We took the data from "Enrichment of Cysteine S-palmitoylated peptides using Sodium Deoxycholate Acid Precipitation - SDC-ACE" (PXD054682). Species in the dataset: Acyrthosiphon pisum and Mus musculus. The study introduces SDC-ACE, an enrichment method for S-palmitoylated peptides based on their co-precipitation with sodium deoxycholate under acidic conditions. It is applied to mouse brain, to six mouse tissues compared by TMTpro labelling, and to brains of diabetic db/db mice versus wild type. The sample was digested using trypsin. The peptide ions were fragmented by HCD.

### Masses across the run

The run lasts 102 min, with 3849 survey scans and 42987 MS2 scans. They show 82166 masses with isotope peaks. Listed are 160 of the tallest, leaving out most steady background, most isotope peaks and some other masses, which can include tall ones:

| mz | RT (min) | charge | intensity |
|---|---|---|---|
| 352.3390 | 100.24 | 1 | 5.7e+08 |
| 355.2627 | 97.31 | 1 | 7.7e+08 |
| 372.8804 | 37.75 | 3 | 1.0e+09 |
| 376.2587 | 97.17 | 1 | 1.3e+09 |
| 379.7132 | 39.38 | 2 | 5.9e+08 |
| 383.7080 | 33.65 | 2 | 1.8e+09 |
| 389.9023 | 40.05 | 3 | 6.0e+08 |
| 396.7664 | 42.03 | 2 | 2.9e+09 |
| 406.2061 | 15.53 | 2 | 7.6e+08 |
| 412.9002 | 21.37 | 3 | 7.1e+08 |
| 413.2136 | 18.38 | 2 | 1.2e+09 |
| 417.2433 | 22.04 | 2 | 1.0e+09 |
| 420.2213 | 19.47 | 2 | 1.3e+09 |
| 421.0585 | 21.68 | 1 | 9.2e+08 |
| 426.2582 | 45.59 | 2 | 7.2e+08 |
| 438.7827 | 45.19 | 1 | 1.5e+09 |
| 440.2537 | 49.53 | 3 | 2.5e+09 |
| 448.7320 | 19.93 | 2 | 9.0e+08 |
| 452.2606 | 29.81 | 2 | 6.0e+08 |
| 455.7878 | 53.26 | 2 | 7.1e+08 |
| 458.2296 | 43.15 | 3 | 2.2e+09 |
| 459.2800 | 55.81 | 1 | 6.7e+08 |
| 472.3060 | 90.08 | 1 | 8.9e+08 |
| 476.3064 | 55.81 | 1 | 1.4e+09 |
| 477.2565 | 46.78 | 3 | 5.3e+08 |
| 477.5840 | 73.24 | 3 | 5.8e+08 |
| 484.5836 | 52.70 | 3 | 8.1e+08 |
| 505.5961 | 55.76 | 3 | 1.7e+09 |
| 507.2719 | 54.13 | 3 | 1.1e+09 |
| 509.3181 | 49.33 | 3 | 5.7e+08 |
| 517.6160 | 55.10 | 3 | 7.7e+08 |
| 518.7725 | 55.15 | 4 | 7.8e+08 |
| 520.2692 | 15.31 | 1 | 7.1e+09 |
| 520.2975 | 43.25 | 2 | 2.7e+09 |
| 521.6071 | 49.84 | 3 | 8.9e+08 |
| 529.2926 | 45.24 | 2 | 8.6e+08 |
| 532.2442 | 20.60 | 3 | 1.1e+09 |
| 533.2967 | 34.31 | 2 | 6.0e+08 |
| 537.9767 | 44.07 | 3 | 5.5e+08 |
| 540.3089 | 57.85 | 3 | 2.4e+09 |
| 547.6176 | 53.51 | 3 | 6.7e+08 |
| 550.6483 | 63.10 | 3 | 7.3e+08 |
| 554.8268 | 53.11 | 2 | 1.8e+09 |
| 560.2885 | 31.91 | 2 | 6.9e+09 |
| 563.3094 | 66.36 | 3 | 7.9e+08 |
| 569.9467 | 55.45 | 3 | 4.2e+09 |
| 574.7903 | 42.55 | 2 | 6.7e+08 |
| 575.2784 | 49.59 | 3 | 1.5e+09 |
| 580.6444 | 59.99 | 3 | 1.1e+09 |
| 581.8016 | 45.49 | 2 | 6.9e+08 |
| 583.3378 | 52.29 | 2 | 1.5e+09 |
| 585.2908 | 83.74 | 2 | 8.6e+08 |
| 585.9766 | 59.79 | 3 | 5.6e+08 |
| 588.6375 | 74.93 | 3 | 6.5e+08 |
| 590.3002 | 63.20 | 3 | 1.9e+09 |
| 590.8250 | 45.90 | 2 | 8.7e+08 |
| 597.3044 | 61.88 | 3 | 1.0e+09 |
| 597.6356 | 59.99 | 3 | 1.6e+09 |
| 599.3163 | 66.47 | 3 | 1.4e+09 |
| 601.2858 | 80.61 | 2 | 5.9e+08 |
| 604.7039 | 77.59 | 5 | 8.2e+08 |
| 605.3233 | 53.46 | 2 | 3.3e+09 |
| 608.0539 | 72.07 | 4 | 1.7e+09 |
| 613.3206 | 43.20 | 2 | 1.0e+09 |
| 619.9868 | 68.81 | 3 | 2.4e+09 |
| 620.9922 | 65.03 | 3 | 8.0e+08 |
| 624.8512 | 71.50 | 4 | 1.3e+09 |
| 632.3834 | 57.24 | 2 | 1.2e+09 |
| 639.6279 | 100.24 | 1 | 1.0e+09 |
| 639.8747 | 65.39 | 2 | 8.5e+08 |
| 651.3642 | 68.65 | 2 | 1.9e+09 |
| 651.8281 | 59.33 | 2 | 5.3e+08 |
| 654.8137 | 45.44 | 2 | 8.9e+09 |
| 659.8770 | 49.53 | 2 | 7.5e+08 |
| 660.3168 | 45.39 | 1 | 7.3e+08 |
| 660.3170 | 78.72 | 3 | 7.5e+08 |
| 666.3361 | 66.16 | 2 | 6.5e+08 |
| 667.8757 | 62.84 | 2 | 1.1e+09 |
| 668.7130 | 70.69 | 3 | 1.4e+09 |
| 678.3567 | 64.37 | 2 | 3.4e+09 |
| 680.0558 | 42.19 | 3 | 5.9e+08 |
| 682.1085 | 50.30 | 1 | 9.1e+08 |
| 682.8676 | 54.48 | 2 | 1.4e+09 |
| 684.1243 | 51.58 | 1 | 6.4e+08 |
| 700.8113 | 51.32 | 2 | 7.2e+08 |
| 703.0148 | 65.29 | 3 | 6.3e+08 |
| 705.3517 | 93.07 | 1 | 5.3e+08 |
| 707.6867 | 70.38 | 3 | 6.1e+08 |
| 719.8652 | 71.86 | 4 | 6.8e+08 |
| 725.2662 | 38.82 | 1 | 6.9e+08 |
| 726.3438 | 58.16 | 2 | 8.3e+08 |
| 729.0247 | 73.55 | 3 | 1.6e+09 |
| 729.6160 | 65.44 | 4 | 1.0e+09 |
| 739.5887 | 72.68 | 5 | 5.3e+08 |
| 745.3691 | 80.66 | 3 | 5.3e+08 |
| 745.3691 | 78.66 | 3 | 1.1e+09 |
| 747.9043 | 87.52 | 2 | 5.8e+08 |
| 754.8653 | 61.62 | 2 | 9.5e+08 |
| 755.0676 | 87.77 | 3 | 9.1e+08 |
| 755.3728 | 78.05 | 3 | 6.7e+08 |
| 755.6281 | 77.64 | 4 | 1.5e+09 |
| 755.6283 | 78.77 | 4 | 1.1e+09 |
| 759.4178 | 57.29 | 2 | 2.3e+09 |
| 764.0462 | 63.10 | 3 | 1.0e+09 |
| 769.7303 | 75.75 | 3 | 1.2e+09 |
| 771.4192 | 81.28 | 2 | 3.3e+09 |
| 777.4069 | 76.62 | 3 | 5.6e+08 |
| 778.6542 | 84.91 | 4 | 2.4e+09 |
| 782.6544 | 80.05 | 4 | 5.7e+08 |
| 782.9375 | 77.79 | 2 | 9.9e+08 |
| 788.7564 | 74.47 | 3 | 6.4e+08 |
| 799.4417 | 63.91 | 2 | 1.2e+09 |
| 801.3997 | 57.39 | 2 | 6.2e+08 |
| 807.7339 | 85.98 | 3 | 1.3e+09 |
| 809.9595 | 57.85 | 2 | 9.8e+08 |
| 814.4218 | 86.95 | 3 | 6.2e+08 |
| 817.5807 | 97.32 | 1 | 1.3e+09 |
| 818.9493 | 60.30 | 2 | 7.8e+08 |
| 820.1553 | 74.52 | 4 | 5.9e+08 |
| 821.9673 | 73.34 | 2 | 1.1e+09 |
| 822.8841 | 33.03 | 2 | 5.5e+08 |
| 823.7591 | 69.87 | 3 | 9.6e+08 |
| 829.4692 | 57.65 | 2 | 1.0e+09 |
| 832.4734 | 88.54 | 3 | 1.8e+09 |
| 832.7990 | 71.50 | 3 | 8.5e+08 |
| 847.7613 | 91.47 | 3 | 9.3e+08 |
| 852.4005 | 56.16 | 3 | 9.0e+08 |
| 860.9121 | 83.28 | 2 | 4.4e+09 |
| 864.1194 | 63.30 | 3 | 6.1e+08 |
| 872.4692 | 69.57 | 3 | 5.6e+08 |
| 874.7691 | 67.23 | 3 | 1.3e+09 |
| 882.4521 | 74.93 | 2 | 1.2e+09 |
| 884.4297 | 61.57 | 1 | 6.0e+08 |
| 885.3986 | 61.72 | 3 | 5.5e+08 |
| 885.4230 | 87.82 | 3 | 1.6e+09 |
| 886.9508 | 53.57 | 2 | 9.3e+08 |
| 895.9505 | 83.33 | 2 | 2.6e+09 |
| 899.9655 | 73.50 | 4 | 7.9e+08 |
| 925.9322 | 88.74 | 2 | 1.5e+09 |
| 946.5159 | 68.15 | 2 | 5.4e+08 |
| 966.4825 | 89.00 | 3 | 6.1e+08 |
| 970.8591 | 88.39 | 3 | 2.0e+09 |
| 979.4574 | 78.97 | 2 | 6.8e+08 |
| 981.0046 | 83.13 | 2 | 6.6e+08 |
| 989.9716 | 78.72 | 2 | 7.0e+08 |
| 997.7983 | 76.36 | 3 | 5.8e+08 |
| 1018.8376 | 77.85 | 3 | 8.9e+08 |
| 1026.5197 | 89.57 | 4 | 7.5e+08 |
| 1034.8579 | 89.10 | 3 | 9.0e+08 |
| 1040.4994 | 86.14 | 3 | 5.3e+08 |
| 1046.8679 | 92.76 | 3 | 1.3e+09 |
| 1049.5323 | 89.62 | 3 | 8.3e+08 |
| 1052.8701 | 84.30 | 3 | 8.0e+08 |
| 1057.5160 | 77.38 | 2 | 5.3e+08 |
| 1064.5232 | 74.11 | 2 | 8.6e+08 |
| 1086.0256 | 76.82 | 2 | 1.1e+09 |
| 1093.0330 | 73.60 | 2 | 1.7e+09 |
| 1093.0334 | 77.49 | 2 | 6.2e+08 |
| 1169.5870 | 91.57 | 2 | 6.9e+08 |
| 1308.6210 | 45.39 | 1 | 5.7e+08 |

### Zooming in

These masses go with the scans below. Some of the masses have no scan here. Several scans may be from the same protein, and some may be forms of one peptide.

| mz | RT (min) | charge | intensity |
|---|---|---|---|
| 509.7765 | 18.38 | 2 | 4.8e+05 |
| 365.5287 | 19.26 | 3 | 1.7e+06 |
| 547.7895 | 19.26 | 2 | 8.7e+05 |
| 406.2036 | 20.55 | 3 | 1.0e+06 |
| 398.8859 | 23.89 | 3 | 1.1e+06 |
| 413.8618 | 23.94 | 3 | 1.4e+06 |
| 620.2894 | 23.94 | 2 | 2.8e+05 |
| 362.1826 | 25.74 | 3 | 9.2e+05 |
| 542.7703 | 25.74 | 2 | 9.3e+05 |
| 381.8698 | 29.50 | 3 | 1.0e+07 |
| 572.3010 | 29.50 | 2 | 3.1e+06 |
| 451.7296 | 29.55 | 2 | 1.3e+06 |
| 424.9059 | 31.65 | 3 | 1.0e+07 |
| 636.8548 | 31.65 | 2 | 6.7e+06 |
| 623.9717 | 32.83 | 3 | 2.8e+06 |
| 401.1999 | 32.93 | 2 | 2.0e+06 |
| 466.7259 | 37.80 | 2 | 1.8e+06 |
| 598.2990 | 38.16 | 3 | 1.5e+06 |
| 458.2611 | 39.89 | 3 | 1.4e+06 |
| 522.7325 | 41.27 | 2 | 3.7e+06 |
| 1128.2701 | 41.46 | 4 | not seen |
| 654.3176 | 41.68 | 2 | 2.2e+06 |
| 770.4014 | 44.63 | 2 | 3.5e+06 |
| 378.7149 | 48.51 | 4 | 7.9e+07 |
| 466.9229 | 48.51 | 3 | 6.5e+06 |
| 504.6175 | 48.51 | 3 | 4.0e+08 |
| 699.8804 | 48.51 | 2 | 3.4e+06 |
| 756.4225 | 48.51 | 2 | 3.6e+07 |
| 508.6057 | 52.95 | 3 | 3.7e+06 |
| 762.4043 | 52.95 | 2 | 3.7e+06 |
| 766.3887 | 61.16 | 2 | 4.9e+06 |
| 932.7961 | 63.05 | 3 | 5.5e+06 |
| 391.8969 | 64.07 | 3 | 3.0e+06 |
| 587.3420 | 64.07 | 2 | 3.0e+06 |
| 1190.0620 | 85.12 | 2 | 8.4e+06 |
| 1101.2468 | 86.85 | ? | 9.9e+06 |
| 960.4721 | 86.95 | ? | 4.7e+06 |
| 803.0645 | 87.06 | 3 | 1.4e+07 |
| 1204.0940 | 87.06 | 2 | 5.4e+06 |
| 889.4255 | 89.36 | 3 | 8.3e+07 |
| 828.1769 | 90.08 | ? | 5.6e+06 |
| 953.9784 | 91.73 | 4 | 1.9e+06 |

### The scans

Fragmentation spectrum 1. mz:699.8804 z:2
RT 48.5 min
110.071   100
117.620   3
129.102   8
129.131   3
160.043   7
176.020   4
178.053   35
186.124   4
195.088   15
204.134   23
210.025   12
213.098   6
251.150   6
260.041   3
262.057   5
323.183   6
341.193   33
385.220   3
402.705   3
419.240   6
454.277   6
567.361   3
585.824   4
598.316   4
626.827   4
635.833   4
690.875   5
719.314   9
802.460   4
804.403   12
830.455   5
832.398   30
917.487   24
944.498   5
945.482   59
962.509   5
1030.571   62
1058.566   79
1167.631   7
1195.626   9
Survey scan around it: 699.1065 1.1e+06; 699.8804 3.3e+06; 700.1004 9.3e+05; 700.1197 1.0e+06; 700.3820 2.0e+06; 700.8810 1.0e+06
Ions assigned:
mz,ion
204.13,y2
341.19,y3
454.28,y4
567.36,y5
585.82,y10++
385.22,b3
719.31,b6
832.40,b7
945.48,b8
1058.57,b9
1195.63,b10
598.32,b10++
626.83,b11++
129.10,y1-H2O
186.12,y2-H2O
323.18,y3-H2O
804.40,a7
917.49,a8
1030.57,a9
1167.63,a10
690.88,precursor-H2O++
195.09,int HG
251.15,int LH
110.07,imm(H)
Hits:
  LDRC[+57.0215]SSILLHGK | 0.99
From: Sodium/potassium-transporting ATPase subunit alpha-1 (Atp1a1, Q8VDN2)

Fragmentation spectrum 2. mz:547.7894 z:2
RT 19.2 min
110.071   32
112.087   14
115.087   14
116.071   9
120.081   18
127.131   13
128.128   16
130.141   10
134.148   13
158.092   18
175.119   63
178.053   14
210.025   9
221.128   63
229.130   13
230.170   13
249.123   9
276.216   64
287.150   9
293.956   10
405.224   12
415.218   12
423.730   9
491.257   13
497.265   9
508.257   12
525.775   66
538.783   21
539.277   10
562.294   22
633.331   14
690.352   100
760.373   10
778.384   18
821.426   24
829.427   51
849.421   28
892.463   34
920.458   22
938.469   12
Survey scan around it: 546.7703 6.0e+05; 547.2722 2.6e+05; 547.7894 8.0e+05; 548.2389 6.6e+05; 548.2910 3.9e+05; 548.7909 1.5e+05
Ions assigned:
mz,ion
175.12,y1
491.26,y5
562.29,y6
633.33,y7
690.35,y8
423.73,y9++
497.27,y10++
249.12,b2
405.22,b3
778.38,b8
849.42,b9
920.46,b10
158.09,y1-NH3
229.13,y2-NH3
829.43,y9-NH3
415.22,y9-NH3++
760.37,b8-H2O
221.13,a2
821.43,a9
892.46,a10
538.78,precursor-H2O++
539.28,precursor-NH3++
112.09,imm(R-NH3)
120.08,imm(F)
Hits:
  TFRGAASSAAR | 0.99
From: Secretory carrier-associated membrane protein 2 (Scamp2, Q9ERN0)

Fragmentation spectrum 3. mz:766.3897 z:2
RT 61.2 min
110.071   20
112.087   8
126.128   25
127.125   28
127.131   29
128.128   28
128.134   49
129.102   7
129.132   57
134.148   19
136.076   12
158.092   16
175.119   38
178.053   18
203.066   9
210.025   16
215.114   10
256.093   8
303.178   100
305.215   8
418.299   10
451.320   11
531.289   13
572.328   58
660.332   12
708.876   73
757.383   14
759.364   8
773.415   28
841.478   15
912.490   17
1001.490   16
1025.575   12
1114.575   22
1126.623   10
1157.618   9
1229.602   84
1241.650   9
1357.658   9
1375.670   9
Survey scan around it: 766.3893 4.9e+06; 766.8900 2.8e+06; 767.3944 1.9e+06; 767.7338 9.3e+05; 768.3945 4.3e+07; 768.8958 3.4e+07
Ions assigned:
mz,ion
175.12,y1
303.18,y3
531.29,y5
660.33,y6
773.42,y7
572.33,y10++
708.88,y13++
203.07,b2
759.36,b7
1001.49,b9
1114.58,b10
1229.60,b11
1357.66,b13
158.09,y1-NH3
215.11,y2-NH3
912.49,y8-NH3
1025.58,y9-NH3
1126.62,y10-NH3
1241.65,y11-NH3
256.09,b3-H2O
757.38,precursor-H2O++
112.09,imm(R-NH3)
Hits:
  DSADTLRLELDAGR | 0.99
From: Neurexin-1 (Nrxn1, Q9CS84)

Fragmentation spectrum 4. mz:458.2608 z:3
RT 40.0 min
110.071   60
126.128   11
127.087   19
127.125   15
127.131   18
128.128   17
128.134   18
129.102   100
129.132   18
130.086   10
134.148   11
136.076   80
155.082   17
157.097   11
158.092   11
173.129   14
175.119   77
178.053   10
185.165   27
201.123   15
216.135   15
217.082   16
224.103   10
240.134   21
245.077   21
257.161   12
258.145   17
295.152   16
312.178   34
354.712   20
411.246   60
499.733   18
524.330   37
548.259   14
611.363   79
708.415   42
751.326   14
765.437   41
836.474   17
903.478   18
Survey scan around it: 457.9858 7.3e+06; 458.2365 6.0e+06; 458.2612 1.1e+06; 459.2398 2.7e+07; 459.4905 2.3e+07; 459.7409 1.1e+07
Ions assigned:
mz,ion
903.48,y8
129.10,y1-H2O
130.09,y1-NH3
257.16,y2-H2O
258.15,y2-NH3
185.17,a2
Hits:
  LVEKGETDLIQK | 0.60
From: Leucine-rich PPR motif-containing protein, mitochondrial (Lrpprc, Q6PB66), if the peptide is right

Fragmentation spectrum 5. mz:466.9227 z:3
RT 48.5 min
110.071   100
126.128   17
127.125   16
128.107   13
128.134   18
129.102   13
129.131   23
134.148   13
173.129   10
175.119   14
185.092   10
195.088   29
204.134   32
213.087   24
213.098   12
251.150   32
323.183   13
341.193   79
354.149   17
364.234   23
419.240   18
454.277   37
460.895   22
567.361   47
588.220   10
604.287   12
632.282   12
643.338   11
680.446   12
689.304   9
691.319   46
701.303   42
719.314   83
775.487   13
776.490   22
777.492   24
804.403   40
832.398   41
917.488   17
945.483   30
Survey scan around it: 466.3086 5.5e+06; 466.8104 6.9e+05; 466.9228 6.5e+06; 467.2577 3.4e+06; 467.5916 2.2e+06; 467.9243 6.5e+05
The same neutral mass as scan 1, in a different charge state and at about the same time. Recurring here: scan 1's b6, b7, b8, y2, y3, y4 and y5.
Ions assigned:
mz,ion
204.13,y2
341.19,y3
454.28,y4
567.36,y5
680.45,y6
643.34,y11++
632.28,b5
719.31,b6
832.40,b7
945.48,b8
129.10,y1-H2O
323.18,y3-H2O
701.30,b6-H2O
604.29,a5
691.32,a6
804.40,a7
917.49,a8
195.09,int HG
251.15,int LH
364.23,int LLH
110.07,imm(H)
Hits:
  LDRC[+57.0215]SSILLHGK | 0.99
From: Sodium/potassium-transporting ATPase subunit alpha-1 (Atp1a1, Q8VDN2)

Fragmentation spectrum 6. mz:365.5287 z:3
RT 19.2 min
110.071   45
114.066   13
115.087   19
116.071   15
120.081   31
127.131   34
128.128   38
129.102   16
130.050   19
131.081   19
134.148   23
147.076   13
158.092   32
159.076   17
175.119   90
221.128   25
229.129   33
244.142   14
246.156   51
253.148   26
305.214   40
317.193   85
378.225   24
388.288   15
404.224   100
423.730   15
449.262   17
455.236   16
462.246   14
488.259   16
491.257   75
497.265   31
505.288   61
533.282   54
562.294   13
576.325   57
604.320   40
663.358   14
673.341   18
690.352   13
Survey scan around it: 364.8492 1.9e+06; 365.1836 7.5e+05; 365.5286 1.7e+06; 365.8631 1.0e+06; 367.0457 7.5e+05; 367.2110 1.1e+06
Same neutral mass as scan 2, in a different charge state and at about the same time. Recurring here: scan 2's y1, y5, y6, y8, y9++ and y10++.
Ions assigned:
mz,ion
175.12,y1
246.16,y2
317.19,y3
404.22,y4
491.26,y5
562.29,y6
690.35,y8
423.73,y9++
497.27,y10++
462.25,b4
533.28,b5
604.32,b6
158.09,y1-NH3
229.13,y2-NH3
488.26,y10-H2O++
673.34,b7-H2O
221.13,a2
505.29,a5
576.33,a6
131.08,int AS-CO
159.08,int AS
120.08,imm(F)
Hits:
  TFRGAASSAAR | 0.99
From: Secretory carrier-associated membrane protein 2 (Scamp2, Q9ERN0)

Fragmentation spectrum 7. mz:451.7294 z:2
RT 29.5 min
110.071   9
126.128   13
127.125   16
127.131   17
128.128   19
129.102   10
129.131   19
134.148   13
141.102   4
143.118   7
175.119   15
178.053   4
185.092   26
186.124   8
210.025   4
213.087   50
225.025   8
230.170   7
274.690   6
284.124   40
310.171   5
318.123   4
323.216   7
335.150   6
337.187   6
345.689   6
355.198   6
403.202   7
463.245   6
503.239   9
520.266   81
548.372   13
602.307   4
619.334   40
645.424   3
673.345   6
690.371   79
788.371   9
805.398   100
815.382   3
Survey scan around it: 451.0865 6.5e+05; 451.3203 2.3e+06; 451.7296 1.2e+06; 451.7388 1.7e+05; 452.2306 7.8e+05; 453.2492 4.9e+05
Ions assigned:
mz,ion
175.12,y1
335.15,y2
463.25,y3
520.27,y4
619.33,y5
310.17,y5++
690.37,y6
345.69,y6++
805.40,y7
403.20,y7++
213.09,b2
284.12,b3
318.12,y2-NH3
503.24,y4-NH3
602.31,y5-NH3
673.35,y6-NH3
788.37,y7-NH3
185.09,a2
186.12,int GK
Hits:
  PDAVGKC[+57.0215]R | 0.99
From: Sodium/potassium-transporting ATPase subunit alpha-1 (Atp1a1, Q8VDN2) (or a close relative)

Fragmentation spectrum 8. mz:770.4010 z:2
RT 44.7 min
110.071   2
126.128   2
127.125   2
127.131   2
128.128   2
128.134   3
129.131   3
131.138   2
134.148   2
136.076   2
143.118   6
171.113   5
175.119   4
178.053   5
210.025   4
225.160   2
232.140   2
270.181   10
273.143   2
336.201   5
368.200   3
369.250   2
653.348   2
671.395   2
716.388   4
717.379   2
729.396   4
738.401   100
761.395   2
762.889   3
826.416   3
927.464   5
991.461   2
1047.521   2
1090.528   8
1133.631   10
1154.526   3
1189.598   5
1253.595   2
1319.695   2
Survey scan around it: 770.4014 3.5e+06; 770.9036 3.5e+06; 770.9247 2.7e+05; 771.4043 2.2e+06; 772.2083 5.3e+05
Ions assigned:
mz,ion
175.12,y1
232.14,y2
171.11,b2
270.18,b3
369.25,b4
671.40,y6-CH4SO
717.38,y6-H2O
991.46,y9-NH3
1154.53,y10-NH3
1253.60,y11-NH3
143.12,a2
738.40,precursor-CH4SO++
761.40,precursor-H2O++
136.08,imm(Y)
Hits:
  GIVVYTGDRTVM[+15.9949]GR | 0.90
From: Sodium/potassium-transporting ATPase subunit alpha-1 (Atp1a1, Q8VDN2)

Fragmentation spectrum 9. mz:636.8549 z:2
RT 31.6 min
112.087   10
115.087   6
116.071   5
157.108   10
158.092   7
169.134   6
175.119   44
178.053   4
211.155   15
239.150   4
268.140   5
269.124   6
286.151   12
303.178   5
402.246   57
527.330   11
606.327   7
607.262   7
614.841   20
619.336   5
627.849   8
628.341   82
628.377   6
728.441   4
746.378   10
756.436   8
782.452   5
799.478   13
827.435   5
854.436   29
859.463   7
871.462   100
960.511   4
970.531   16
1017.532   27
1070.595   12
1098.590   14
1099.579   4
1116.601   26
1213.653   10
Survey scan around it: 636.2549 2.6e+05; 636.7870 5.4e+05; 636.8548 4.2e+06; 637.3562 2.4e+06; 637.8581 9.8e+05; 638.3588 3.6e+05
Ions assigned:
mz,ion
175.12,y1
303.18,y2
402.25,y3
746.38,y6
859.46,y7
960.51,y8
1017.53,y9
1116.60,y10
527.33,b5
628.38,b6
756.44,b7
871.46,b8
970.53,b9
1098.59,b10
157.11,y1-H2O
158.09,y1-NH3
286.15,y2-NH3
1099.58,y10-NH3
239.15,b2-NH3
854.44,b8-NH3
728.44,a7
1070.60,a10
627.85,precursor-H2O++
628.34,precursor-NH3++
112.09,imm(R-NH3)
Hits:
  RVGTLTQDVQR | 0.99
From: Gamma-aminobutyric acid type B receptor subunit 2 (Gabbr2, Q80T41)

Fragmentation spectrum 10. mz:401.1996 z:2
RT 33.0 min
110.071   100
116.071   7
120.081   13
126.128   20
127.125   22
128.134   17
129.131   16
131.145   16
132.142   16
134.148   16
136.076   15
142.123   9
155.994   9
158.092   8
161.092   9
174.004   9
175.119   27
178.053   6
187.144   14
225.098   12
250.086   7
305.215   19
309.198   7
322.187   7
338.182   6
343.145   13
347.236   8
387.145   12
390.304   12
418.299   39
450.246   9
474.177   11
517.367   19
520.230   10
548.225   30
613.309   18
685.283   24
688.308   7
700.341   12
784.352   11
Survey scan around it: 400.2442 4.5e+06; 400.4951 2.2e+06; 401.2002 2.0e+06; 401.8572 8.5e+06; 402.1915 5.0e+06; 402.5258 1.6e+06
Ions assigned:
mz,ion
250.09,y2
387.15,y3
474.18,y4
688.31,y6
187.14,a2
338.18,int LSH
110.07,imm(H)
Hits:
  LTLSHC[+57.0215]A | 0.40
  LTISHC[+57.0215]A | 0.40
Leucine and isoleucine cannot be told apart here.
From: Lysine-specific demethylase 6B (Kdm6b, Q5NCY0) (or a close relative), if the peptide is right

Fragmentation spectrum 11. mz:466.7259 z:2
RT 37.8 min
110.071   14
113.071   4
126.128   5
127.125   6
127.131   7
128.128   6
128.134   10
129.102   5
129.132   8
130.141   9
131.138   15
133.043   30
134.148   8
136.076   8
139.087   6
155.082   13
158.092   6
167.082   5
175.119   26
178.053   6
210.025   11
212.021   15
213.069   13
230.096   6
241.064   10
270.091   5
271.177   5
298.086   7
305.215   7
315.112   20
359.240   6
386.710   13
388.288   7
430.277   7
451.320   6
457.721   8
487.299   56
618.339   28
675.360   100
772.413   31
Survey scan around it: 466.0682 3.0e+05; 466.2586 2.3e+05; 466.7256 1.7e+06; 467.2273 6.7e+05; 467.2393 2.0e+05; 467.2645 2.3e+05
Ions assigned:
mz,ion
175.12,y1
359.24,y3
430.28,y4
487.30,y5
618.34,y6
675.36,y7
772.41,y8
386.71,y8++
315.11,b3
158.09,y1-NH3
271.18,y2-NH3
133.04,a1
230.10,a2
457.72,precursor-H2O++
155.08,int PG
Hits:
  C[+57.0215]PGMGAALR | 0.99
From: Sodium/potassium-transporting ATPase subunit alpha-1 (Atp1a1, Q8VDN2)

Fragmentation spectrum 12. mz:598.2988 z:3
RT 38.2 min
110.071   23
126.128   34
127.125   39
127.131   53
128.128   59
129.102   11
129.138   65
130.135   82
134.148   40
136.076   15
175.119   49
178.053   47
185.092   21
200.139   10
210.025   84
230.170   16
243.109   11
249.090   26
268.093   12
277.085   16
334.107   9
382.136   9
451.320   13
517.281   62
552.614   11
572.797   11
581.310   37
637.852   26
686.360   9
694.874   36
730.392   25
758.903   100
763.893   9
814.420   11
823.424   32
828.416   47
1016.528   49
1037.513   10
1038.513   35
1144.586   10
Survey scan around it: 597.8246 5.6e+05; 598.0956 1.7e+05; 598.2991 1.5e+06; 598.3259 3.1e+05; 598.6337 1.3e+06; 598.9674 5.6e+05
Ions assigned:
mz,ion
175.12,y1
517.28,y8++
581.31,y9++
637.85,y10++
694.87,y11++
730.39,y12++
758.90,y13++
823.42,y14++
277.09,b2
334.11,b3
1016.53,y8-NH3
1144.59,y9-NH3
572.80,y9-NH3++
686.36,y11-NH3++
814.42,y14-H2O++
249.09,a2
243.11,int GAN
136.08,imm(Y)
Hits:
  M[+15.9949]EGANIQPNRVTYQR | 0.99
From: Leucine-rich PPR motif-containing protein, mitochondrial (Lrpprc, Q6PB66)

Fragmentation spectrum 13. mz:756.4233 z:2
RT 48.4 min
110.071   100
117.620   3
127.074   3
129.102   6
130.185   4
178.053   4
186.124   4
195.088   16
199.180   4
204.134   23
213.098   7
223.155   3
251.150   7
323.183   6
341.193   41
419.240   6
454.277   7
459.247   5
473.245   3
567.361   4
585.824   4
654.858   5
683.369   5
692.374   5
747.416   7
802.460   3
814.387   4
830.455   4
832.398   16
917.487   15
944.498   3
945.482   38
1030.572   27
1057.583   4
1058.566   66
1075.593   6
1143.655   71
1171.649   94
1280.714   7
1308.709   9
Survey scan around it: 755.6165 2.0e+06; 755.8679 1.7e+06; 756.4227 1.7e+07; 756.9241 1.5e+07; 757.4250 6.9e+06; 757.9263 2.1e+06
Against scan 5, the neutral mass is about 113.09 Da heavier. The two peak together, so the shorter may have broken off the longer in the ion source. Recurring here: scan 5's y2, y3, y4 and y5. Moved by the same mass: that scan's b6 to 832.40 (b7 here), b7 to 945.48 (b8 here), b8 to 1058.57 (b9 here).
Ions assigned:
mz,ion
204.13,y2
341.19,y3
454.28,y4
567.36,y5
585.82,y10++
832.40,b7
945.48,b8
473.25,b8++
1058.57,b9
1171.65,b10
1308.71,b11
654.86,b11++
683.37,b12++
129.10,y1-H2O
186.12,y2-H2O
323.18,y3-H2O
419.24,y8-NH3++
814.39,b7-H2O
199.18,a2
917.49,a8
1030.57,a9
1143.66,a10
1280.71,a11
747.42,precursor-H2O++
195.09,int HG
223.16,int LH-CO
251.15,int LH
110.07,imm(H)
Hits:
  ILDRC[+57.0215]SSILLHGK | 0.99
From: Sodium/potassium-transporting ATPase subunit alpha-1 (Atp1a1, Q8VDN2)

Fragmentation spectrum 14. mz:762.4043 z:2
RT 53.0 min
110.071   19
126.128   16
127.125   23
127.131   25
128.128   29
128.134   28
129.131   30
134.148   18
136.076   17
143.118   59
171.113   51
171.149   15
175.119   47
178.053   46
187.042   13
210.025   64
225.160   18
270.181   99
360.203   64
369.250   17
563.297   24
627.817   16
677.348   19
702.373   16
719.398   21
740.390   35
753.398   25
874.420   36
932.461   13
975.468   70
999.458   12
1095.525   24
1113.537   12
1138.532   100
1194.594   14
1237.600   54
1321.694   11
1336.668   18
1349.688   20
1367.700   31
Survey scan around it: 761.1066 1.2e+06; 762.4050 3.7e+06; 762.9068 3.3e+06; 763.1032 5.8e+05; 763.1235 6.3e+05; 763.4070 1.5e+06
Relative to scan 8, this peptide measures about 15.99 Da lighter. Recurring here: scan 8's b2, b3, b4 and y1.
Ions assigned:
mz,ion
175.12,y1
563.30,y5
719.40,y6
627.82,y11++
677.35,y12++
171.11,b2
270.18,b3
369.25,b4
1349.69,b13
702.37,y6-NH3
874.42,y8-NH3
975.47,y9-NH3
1138.53,y10-NH3
1237.60,y11-NH3
1336.67,y12-NH3
143.12,a2
1321.69,a13
753.40,precursor-H2O++
136.08,imm(Y)
Hits:
  GIVVYTGDRTVMGR | 0.90
From: Sodium/potassium-transporting ATPase subunit alpha-1 (Atp1a1, Q8VDN2)

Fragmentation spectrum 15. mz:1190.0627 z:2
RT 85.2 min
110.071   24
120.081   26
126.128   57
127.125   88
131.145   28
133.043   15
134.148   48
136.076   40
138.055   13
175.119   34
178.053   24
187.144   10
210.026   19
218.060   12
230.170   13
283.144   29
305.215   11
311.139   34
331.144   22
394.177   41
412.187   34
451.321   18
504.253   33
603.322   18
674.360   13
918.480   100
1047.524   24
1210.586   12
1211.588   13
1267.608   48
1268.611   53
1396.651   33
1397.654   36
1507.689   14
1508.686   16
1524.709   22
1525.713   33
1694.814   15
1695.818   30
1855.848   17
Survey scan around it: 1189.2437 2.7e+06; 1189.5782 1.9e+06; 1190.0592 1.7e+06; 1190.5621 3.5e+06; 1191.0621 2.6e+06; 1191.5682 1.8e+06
Ions assigned:
mz,ion
175.12,y1
504.25,y4
603.32,y5
674.36,y6
918.48,y8
1047.52,y9
1210.59,y10
1267.61,y11
1396.65,y12
1524.71,y13
1694.81,y15
311.14,b2
412.19,b3
1507.69,y13-NH3
394.18,b3-H2O
283.14,a2
218.06,int C[+57.0215]G
331.14,int IC[+57.0215]G
120.08,imm(F)
133.04,imm(C(cam))
136.08,imm(Y)
1211.59,y10 iso1
1268.61,y11 iso1
1397.65,y12 iso1
1508.69,y13-NH3 iso1
1525.71,y13 iso1
Hits:
  YFTIC[+57.0215]GLQEGYEPFAVNTNR | 0.99
From: Ryanodine receptor 2 (Ryr2, E9Q401)

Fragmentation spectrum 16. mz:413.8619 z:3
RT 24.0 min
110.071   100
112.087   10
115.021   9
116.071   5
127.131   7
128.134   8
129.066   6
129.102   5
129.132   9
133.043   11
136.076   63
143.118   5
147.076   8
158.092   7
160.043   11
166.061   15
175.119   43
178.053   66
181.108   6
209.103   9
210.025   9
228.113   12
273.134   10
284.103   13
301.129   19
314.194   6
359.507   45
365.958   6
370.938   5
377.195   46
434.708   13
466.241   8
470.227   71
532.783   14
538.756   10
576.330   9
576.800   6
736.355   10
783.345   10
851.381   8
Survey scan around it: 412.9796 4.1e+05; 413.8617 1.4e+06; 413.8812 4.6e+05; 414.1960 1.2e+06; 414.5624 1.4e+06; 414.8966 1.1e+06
Ions assigned:
mz,ion
175.12,y1
377.20,y5++
434.71,y6++
470.23,y7++
538.76,y8++
359.51,y8+++
301.13,b2
158.09,y1-NH3
314.19,y2-NH3
576.33,y4-NH3
736.36,y5-NH3
851.38,y6-NH3
273.13,a2
181.11,int HA-CO
209.10,int HA
110.07,imm(H)
112.09,imm(R-NH3)
133.04,imm(C(cam))
136.08,imm(Y)
Hits:
  YHADC[+57.0215]YVRR | 0.99
From: 1-acyl-sn-glycerol-3-phosphate acyltransferase delta (Agpat4, Q8K4X7)

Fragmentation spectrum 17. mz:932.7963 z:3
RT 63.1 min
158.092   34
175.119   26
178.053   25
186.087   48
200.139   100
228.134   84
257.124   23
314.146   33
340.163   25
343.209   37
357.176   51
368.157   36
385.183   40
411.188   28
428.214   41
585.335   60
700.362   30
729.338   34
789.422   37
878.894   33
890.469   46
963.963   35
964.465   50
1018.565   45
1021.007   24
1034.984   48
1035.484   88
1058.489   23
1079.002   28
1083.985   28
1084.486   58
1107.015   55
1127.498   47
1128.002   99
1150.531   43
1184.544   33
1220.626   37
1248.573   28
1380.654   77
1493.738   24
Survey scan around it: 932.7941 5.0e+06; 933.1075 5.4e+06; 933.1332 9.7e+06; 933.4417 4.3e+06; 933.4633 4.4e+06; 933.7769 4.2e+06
Ions assigned:
mz,ion
175.12,y1
789.42,y7
890.47,y8
1018.57,y9
1220.63,y11
1380.65,y12
1493.74,y13
963.96,y18++
228.13,b2
357.18,b3
428.21,b4
158.09,y1-NH3
411.19,b4-NH3
200.14,a2
964.47,y18++ iso1
Hits:
  NLEAVETLGSTSTIC[+57.0215]SDKTGTLTQNR | 0.90
From: Sodium/potassium-transporting ATPase subunit alpha-1 (Atp1a1, Q8VDN2) (or a close relative)

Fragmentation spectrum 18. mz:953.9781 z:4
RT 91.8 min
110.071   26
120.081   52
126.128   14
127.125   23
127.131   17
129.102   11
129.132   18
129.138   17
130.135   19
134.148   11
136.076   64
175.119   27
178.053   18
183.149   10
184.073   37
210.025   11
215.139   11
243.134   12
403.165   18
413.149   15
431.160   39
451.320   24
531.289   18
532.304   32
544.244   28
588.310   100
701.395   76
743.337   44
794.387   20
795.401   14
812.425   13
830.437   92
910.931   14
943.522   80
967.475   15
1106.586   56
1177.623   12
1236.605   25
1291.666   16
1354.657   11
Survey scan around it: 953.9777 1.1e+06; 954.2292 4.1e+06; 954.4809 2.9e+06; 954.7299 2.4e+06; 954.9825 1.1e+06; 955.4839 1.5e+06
Ions assigned:
mz,ion
175.12,y1
531.29,y5
588.31,y6
701.40,y7
830.44,y8
943.52,y9
1106.59,y10
1177.62,y11
1291.67,y12
431.16,b4
544.24,b5
794.39,b7
1236.61,b11
812.43,y8-H2O
413.15,b4-H2O
403.17,a4
215.14,int EL-CO
243.13,int EL
110.07,imm(H)
120.08,imm(F)
136.08,imm(Y)
Hits:
  C[+39.9949]SSILLHGKEQPLDEELKDAFQNAYLELGGLGER | 0.35
From: Sodium/potassium-transporting ATPase subunit alpha-1 (Atp1a1, Q8VDN2), if the peptide is right

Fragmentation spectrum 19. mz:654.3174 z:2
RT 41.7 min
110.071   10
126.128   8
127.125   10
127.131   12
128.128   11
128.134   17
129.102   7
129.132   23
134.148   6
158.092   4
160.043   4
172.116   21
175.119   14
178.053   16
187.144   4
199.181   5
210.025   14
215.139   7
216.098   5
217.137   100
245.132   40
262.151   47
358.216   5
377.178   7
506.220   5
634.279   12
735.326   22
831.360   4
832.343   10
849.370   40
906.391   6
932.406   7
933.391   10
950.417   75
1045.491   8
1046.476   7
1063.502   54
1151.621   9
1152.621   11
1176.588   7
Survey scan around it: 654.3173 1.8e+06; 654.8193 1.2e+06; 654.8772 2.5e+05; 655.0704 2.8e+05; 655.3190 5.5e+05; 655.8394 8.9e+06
Ions assigned:
mz,ion
175.12,y1
262.15,y2
377.18,y3
506.22,y4
634.28,y5
735.33,y6
849.37,y7
950.42,y8
1063.50,y9
1176.59,y10
245.13,b2
358.22,b3
1046.48,b9
158.09,y1-NH3
831.36,y7-H2O
832.34,y7-NH3
932.41,y8-H2O
933.39,y8-NH3
1045.49,y9-H2O
217.14,a2
187.14,int LT-CO
215.14,int LT
216.10,int TN
Hits:
  MLLTNTQEDSR | 0.99
From: Vacuolar protein sorting 13D (Vps13d, B1ART2)

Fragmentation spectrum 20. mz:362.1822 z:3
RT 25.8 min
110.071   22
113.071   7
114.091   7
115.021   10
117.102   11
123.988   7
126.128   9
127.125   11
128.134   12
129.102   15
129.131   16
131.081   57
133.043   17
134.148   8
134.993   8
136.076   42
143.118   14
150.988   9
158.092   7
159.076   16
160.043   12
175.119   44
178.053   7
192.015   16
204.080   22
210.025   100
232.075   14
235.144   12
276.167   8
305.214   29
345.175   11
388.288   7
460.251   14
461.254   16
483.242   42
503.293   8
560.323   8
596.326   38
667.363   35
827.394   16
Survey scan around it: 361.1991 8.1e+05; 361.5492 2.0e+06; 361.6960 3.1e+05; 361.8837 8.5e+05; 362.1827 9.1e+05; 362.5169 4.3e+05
Ions assigned:
mz,ion
175.12,y1
483.24,y4
596.33,y5
667.36,y6
827.39,y7
159.08,b2
158.09,y1-NH3
131.08,a2
110.07,imm(H)
133.04,imm(C(cam))
Hits:
  SAVC[+57.0215]ALGNHR | 0.99
From: Ryanodine receptor 2 (Ryr2, E9Q401)

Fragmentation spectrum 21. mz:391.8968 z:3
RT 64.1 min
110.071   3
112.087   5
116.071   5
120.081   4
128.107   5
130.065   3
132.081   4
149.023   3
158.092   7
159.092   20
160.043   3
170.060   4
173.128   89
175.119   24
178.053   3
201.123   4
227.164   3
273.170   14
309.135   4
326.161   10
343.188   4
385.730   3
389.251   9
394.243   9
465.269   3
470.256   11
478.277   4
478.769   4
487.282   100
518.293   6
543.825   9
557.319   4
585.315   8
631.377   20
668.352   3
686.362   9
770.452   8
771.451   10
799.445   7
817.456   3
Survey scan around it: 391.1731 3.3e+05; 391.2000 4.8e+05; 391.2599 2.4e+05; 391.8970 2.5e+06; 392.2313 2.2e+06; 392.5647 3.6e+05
Ions assigned:
mz,ion
175.12,y1
389.25,y3
518.29,y4
631.38,y5
394.24,y6++
487.28,y7++
543.83,y8++
201.12,b2
158.09,y1-NH3
770.45,y6-NH3
385.73,y6-NH3++
478.28,y7-H2O++
478.77,y7-NH3++
173.13,a2
343.19,int WR
585.32,int WRLE
112.09,imm(R-NH3)
159.09,imm(W)
Hits:
  SLWRLETLR | 0.99
From: Ryanodine receptor 2 (Ryr2, E9Q401)

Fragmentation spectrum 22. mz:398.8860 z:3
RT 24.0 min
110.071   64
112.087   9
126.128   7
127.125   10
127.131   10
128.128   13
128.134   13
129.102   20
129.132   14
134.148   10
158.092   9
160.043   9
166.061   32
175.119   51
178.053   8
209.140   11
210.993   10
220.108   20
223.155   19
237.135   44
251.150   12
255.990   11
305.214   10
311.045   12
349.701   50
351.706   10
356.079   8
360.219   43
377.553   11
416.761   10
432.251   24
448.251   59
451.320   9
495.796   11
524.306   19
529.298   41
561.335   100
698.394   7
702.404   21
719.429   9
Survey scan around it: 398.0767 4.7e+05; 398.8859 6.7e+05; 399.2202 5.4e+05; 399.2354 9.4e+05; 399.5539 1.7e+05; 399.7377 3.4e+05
Ions assigned:
mz,ion
175.12,y1
719.43,y5
360.22,y5++
416.76,y6++
495.80,y8++
524.31,y9++
158.09,y1-NH3
702.40,y5-NH3
351.71,y5-NH3++
377.55,precursor-CH4SO+++
112.09,imm(R-NH3)
Hits:
  M[+15.9949]GGTLPKYRR | 0.99
From: Glycine N-acyltransferase-like protein Keg1 (Keg1, Q9DCY0)

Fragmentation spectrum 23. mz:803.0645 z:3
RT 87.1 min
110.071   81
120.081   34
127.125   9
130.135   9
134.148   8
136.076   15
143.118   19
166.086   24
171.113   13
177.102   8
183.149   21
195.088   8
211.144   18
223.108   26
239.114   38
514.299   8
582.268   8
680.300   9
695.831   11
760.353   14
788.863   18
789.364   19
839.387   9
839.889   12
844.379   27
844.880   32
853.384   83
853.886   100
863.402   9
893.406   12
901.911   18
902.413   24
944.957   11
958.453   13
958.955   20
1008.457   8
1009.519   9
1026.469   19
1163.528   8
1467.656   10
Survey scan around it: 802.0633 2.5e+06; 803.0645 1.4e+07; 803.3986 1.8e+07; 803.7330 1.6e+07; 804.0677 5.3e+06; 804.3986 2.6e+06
Ions assigned:
mz,ion
166.09,y1
223.11,y2
239.11,b2
863.40,b8
1026.47,b9
1163.53,b10
582.27,b10++
695.83,b12++
760.35,b13++
788.86,b14++
853.38,b15++
901.91,b16++
958.45,b17++
1008.46,b9-H2O
844.38,b15-H2O++
893.41,b16-NH3++
143.12,int VA-CO
171.11,int VA
183.15,int PL-CO
211.14,int PL
110.07,imm(H)
120.08,imm(F)
136.08,imm(Y)
789.36,b14++ iso1
844.88,b15-H2O++ iso1
853.89,b15++ iso1
902.41,b16++ iso1
958.96,b17++ iso1
Hits:
  HTYGGSFLYHLNEGEPLVAVGF | 0.99
From: Electron transfer flavoprotein-ubiquinone oxidoreductase, mitochondrial (Etfdh, Q921G7)

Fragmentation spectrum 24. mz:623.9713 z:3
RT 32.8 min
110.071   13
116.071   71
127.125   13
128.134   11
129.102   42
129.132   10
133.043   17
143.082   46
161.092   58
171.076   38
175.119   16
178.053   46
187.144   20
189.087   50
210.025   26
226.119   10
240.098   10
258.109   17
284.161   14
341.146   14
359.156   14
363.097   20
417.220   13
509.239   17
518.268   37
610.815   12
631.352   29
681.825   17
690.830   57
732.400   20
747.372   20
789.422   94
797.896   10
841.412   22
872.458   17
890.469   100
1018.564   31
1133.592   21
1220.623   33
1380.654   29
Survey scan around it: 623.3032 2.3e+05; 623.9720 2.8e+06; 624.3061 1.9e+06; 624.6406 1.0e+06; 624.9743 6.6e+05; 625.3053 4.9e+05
Compared with scan 17, the neutral mass is about 926.47 Da lighter. Shared peaks include that scan's y1, y7, y8, y9, y11 and y12.
Ions assigned:
mz,ion
175.12,y1
417.22,y3
518.27,y4
631.35,y5
732.40,y6
789.42,y7
890.47,y8
1018.56,y9
1133.59,y10
1220.62,y11
610.82,y11++
1380.65,y12
690.83,y12++
747.37,y13++
797.90,y14++
841.41,y15++
189.09,b2
872.46,y8-H2O
681.83,y12-H2O++
171.08,b2-H2O
258.11,b3-H2O
359.16,b4-H2O
161.09,a2
363.10,int C[+57.0215]SD
133.04,imm(C(cam))
Hits:
  STSTIC[+57.0215]SDKTGTLTQNR | 0.99
From: Sodium/potassium-transporting ATPase subunit alpha-1 (Atp1a1, Q8VDN2) (or a close relative)

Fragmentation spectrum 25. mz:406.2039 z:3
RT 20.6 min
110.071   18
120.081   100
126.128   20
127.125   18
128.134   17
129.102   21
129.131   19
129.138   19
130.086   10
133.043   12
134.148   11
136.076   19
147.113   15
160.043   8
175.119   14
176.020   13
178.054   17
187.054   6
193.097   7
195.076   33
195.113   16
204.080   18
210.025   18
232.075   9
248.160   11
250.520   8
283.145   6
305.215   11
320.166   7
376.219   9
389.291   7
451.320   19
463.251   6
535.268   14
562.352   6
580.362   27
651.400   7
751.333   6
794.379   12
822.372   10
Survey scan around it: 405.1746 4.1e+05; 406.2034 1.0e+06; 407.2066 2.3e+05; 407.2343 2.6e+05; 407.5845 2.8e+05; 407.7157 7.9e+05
Ions assigned:
mz,ion
147.11,y1
248.16,y2
376.22,y4
463.25,y5
535.27,y10++
129.10,y1-H2O
130.09,y1-NH3
283.15,a2
120.08,imm(F)
136.08,imm(Y)
Hits:
  FYREASSGATK | 0.99
From: Collagen alpha-1(VI) chain (Col6a1, Q04857)

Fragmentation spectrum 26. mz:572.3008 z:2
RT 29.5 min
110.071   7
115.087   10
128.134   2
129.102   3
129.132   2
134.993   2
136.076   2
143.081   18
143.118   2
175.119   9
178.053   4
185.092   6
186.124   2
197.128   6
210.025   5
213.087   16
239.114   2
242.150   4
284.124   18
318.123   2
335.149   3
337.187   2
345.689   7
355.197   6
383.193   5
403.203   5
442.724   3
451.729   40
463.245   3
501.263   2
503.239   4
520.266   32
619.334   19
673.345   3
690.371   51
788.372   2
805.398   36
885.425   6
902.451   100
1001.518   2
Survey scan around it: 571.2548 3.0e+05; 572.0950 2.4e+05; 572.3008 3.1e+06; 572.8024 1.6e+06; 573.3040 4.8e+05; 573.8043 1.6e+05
Relative to scan 7, the neutral mass is about 241.14 Da heavier. Shared peaks include that scan's y2, y3, y4, y5, y6, y6++, y7 and y7++.
Ions assigned:
mz,ion
175.12,y1
335.15,y2
463.25,y3
520.27,y4
619.33,y5
690.37,y6
345.69,y6++
805.40,y7
403.20,y7++
902.45,y8
451.73,y8++
1001.52,y9
501.26,y9++
143.08,b2
242.15,b3
318.12,y2-NH3
503.24,y4-NH3
673.35,y6-NH3
788.37,y7-NH3
885.43,y8-NH3
442.72,y8-H2O++
115.09,a2
185.09,int PD-CO
186.12,int GK
197.13,int VP
213.09,int PD
284.12,int PDA
383.19,int AVPD
Hits:
  AAVPDAVGKC[+57.0215]R | 0.99
From: Sodium/potassium-transporting ATPase subunit alpha-1 (Atp1a1, Q8VDN2) (or a close relative)

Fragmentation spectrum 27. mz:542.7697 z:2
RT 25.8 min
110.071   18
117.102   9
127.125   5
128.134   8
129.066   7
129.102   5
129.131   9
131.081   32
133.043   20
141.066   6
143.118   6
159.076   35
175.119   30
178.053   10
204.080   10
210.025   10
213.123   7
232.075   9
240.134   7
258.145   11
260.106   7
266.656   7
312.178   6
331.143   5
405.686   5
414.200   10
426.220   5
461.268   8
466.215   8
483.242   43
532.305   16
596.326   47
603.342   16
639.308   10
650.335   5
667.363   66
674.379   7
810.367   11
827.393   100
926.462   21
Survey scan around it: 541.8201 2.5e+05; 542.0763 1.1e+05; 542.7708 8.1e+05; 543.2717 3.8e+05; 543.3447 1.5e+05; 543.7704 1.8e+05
The same neutral mass as scan 20, at another charge and at about the same time. The peaks in common include that scan's b2, y1, y4, y5, y6 and y7.
Ions assigned:
mz,ion
175.12,y1
312.18,y2
426.22,y3
483.24,y4
596.33,y5
667.36,y6
827.39,y7
414.20,y7++
926.46,y8
159.08,b2
258.15,b3
466.22,y4-NH3
650.34,y6-NH3
810.37,y7-NH3
405.69,y7-NH3++
141.07,b2-H2O
240.13,b3-H2O
131.08,a2
204.08,int C[+57.0215]A-CO
232.08,int C[+57.0215]A
260.11,int VC[+57.0215]
331.14,int AVC[+57.0215]
110.07,imm(H)
133.04,imm(C(cam))
Hits:
  SAVC[+57.0215]ALGNHR | 0.99
From: Ryanodine receptor 2 (Ryr2, E9Q401)

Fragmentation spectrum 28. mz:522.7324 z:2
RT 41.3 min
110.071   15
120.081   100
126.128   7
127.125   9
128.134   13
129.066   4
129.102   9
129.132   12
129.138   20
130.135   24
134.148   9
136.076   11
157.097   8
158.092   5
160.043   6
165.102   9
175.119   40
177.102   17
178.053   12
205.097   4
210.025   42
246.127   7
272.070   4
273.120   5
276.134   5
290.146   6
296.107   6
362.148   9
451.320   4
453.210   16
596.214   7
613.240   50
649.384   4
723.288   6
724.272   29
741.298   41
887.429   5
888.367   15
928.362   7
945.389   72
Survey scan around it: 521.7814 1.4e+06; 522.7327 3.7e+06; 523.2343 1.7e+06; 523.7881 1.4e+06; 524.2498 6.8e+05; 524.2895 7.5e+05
Ions assigned:
mz,ion
175.12,y1
290.15,y2
453.21,y3
613.24,y4
741.30,y5
888.37,y6
945.39,y7
157.10,b2
158.09,y1-NH3
273.12,y2-NH3
596.21,y4-NH3
723.29,y5-H2O
724.27,y5-NH3
362.15,y5-H2O++
928.36,y7-NH3
129.10,a2
177.10,int GF-CO
205.10,int GF
276.13,int FQ
120.08,imm(F)
136.08,imm(Y)
Hits:
  VGFQC[+57.0215]YDR | 0.99
From: Phospholipid phosphatase-related protein type 3 (Plppr3, Q7TPB0)

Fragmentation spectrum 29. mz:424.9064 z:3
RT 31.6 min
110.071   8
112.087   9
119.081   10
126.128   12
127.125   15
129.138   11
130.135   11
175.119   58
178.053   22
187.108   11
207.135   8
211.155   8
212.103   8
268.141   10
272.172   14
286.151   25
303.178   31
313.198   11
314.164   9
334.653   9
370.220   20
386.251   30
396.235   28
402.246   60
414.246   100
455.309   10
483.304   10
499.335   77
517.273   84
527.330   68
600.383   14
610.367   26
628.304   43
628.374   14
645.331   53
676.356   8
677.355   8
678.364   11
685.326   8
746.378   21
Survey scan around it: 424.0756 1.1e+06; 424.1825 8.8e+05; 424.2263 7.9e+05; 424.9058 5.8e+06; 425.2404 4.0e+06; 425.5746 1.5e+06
Same neutral mass as scan 9, in a different charge state and at about the same time. The peaks in common include that scan's b5, b6, y1, y2, y3 and y6.
Ions assigned:
mz,ion
175.12,y1
303.18,y2
402.25,y3
517.27,y4
645.33,y5
746.38,y6
313.20,b3
414.25,b4
527.33,b5
628.37,b6
286.15,y2-NH3
628.30,y5-NH3
314.16,y5-H2O++
396.24,b4-H2O
610.37,b6-H2O
386.25,a4
499.34,a5
600.38,a6
112.09,imm(R-NH3)
Hits:
  RVGTLTQDVQR | 0.99
From: Gamma-aminobutyric acid type B receptor subunit 2 (Gabbr2, Q80T41)

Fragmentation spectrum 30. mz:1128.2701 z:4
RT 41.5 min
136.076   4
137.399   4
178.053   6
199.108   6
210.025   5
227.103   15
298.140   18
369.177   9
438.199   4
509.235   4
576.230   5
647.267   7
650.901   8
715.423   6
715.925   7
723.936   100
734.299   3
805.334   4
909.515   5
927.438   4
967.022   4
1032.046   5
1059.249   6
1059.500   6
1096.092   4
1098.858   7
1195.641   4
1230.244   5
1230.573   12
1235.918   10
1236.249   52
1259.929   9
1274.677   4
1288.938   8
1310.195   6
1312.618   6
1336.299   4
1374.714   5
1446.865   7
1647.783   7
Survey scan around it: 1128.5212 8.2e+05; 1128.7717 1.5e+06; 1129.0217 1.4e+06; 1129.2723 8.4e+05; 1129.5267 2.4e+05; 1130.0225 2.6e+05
Ions assigned: nothing assigned
Hits: unknown

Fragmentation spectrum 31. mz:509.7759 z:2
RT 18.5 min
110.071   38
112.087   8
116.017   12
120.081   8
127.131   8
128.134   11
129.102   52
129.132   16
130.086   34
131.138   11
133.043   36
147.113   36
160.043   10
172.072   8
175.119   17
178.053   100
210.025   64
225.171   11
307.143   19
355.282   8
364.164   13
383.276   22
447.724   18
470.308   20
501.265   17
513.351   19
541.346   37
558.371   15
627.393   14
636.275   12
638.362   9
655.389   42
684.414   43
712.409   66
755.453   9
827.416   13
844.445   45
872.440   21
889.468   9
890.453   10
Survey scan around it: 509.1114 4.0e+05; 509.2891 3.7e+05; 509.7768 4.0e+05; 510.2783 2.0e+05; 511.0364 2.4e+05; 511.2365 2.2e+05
Ions assigned:
mz,ion
147.11,y1
307.14,y2
364.16,y3
636.28,y6
383.28,b3
470.31,b4
541.35,b5
655.39,b6
712.41,b7
872.44,b8
129.10,y1-H2O
130.09,y1-NH3
638.36,b6-NH3
355.28,a3
513.35,a5
627.39,a6
684.41,a7
844.45,a8
501.27,precursor-NH3++
172.07,int NG
112.09,imm(R-NH3)
133.04,imm(C(cam))
Hits:
  RIISANGC[+57.0215]K | 0.99
From: Sodium/potassium-transporting ATPase subunit alpha-1 (Atp1a1, Q8VDN2)

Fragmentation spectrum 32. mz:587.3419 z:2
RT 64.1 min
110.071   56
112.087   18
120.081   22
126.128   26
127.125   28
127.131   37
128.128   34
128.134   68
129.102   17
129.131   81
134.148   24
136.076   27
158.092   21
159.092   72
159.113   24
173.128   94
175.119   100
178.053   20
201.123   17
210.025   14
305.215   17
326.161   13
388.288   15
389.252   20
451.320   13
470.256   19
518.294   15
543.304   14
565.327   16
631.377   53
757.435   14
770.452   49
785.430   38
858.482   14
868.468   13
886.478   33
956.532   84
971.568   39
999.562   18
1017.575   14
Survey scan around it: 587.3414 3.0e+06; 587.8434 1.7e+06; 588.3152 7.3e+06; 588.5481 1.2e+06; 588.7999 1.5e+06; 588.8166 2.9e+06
The same neutral mass as scan 21, in a different charge state and at about the same time. Shared peaks include that scan's b2, y1, y3, y4 and y5.
Ions assigned:
mz,ion
175.12,y1
389.25,y3
518.29,y4
631.38,y5
201.12,b2
543.30,b4
785.43,b6
886.48,b7
999.56,b8
158.09,y1-NH3
770.45,y6-NH3
956.53,y7-NH3
868.47,b7-H2O
173.13,a2
757.44,a6
858.48,a7
971.57,a8
112.09,imm(R-NH3)
159.09,imm(W)
Hits:
  SLWRLETLR | 0.99
From: Ryanodine receptor 2 (Ryr2, E9Q401)

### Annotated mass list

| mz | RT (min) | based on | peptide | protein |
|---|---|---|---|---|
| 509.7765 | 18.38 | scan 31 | RIISANGC[+57.0215]K | Atp1a1 |
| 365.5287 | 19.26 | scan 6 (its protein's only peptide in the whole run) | TFRGAASSAAR | Scamp2 (rests on one peptide) |
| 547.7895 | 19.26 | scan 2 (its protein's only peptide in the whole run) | TFRGAASSAAR | Scamp2 (rests on one peptide) |
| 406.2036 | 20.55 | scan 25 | FYREASSGATK | Col6a1 |
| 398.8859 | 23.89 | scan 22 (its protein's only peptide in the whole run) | M[+15.9949]GGTLPKYRR | Keg1 (rests on one peptide) |
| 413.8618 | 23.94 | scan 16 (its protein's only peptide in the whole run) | YHADC[+57.0215]YVRR | Agpat4 (rests on one peptide) |
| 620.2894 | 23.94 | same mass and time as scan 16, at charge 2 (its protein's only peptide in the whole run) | YHADC[+57.0215]YVRR | Agpat4 (rests on one peptide) |
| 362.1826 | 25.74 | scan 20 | SAVC[+57.0215]ALGNHR | Ryr2 |
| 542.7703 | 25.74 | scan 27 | SAVC[+57.0215]ALGNHR | Ryr2 |
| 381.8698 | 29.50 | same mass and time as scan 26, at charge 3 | AAVPDAVGKC[+57.0215]R | Atp1a1 (or a close relative) |
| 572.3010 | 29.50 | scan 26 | AAVPDAVGKC[+57.0215]R | Atp1a1 (or a close relative) |
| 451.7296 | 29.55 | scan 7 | PDAVGKC[+57.0215]R | Atp1a1 (or a close relative) |
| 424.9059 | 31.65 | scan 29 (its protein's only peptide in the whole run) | RVGTLTQDVQR | Gabbr2 (rests on one peptide) |
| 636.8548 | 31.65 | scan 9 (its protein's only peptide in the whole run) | RVGTLTQDVQR | Gabbr2 (rests on one peptide) |
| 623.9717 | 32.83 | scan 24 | STSTIC[+57.0215]SDKTGTLTQNR | Atp1a1 (or a close relative) |
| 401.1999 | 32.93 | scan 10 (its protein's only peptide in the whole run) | LTLSHC[+57.0215]A (only a guess) | Kdm6b (or a close relative), if the peptide is right (rests on one peptide) |
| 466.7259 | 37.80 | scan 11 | C[+57.0215]PGMGAALR | Atp1a1 |
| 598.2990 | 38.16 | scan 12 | M[+15.9949]EGANIQPNRVTYQR | Lrpprc |
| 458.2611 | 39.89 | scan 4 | LVEKGETDLIQK (uncertain) | Lrpprc, if the peptide is right |
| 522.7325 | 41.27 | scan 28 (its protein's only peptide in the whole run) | VGFQC[+57.0215]YDR | Plppr3 (rests on one peptide) |
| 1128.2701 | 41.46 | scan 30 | unlabelled | - |
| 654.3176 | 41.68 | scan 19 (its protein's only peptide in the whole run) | MLLTNTQEDSR | Vps13d (rests on one peptide) |
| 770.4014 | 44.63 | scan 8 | GIVVYTGDRTVM[+15.9949]GR | Atp1a1 |
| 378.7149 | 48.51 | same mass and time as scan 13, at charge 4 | ILDRC[+57.0215]SSILLHGK | Atp1a1 |
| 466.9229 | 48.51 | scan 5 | LDRC[+57.0215]SSILLHGK | Atp1a1 |
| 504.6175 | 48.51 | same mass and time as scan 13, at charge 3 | ILDRC[+57.0215]SSILLHGK | Atp1a1 |
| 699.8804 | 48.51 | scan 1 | LDRC[+57.0215]SSILLHGK | Atp1a1 |
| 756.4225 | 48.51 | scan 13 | ILDRC[+57.0215]SSILLHGK | Atp1a1 |
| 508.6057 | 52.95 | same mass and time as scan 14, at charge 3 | GIVVYTGDRTVMGR | Atp1a1 |
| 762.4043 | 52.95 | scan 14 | GIVVYTGDRTVMGR | Atp1a1 |
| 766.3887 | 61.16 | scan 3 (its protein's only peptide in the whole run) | DSADTLRLELDAGR | Nrxn1 (rests on one peptide) |
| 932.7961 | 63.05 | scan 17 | NLEAVETLGSTSTIC[+57.0215]SDKTGTLTQNR | Atp1a1 (or a close relative) |
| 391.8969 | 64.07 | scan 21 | SLWRLETLR | Ryr2 |
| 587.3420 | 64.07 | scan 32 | SLWRLETLR | Ryr2 |
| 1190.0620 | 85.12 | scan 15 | YFTIC[+57.0215]GLQEGYEPFAVNTNR | Ryr2 |
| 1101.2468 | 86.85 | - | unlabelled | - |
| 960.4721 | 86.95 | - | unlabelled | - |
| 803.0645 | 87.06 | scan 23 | HTYGGSFLYHLNEGEPLVAVGF | Etfdh |
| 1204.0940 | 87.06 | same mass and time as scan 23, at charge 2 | HTYGGSFLYHLNEGEPLVAVGF | Etfdh |
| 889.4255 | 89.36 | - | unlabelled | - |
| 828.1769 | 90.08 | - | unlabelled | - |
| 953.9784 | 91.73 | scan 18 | C[+39.9949]SSILLHGKEQPLDEELKDAFQNAYLELGGLGER (only a guess) | Atp1a1, if the peptide is right |

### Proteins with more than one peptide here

- Scans 1, 5, 7, 8, 11, 13, 14, 17, 24, 26 and 31: 9 peptides of Sodium/potassium-transporting ATPase subunit alpha-1 (Atp1a1, Q8VDN2). These scans cover residues 204-212, 256-269, 360-385, 514-526, 597-607 and 971-979 of its 1023 residues. 4 of the peptides could also come from a close relative. Scan 18 may belong here too.
- Scans 15, 20, 21, 27 and 32: 3 peptides of Ryanodine receptor 2 (Ryr2, E9Q401). These scans cover residues 273-281, 1226-1245 and 1663-1672 of its 4966 residues.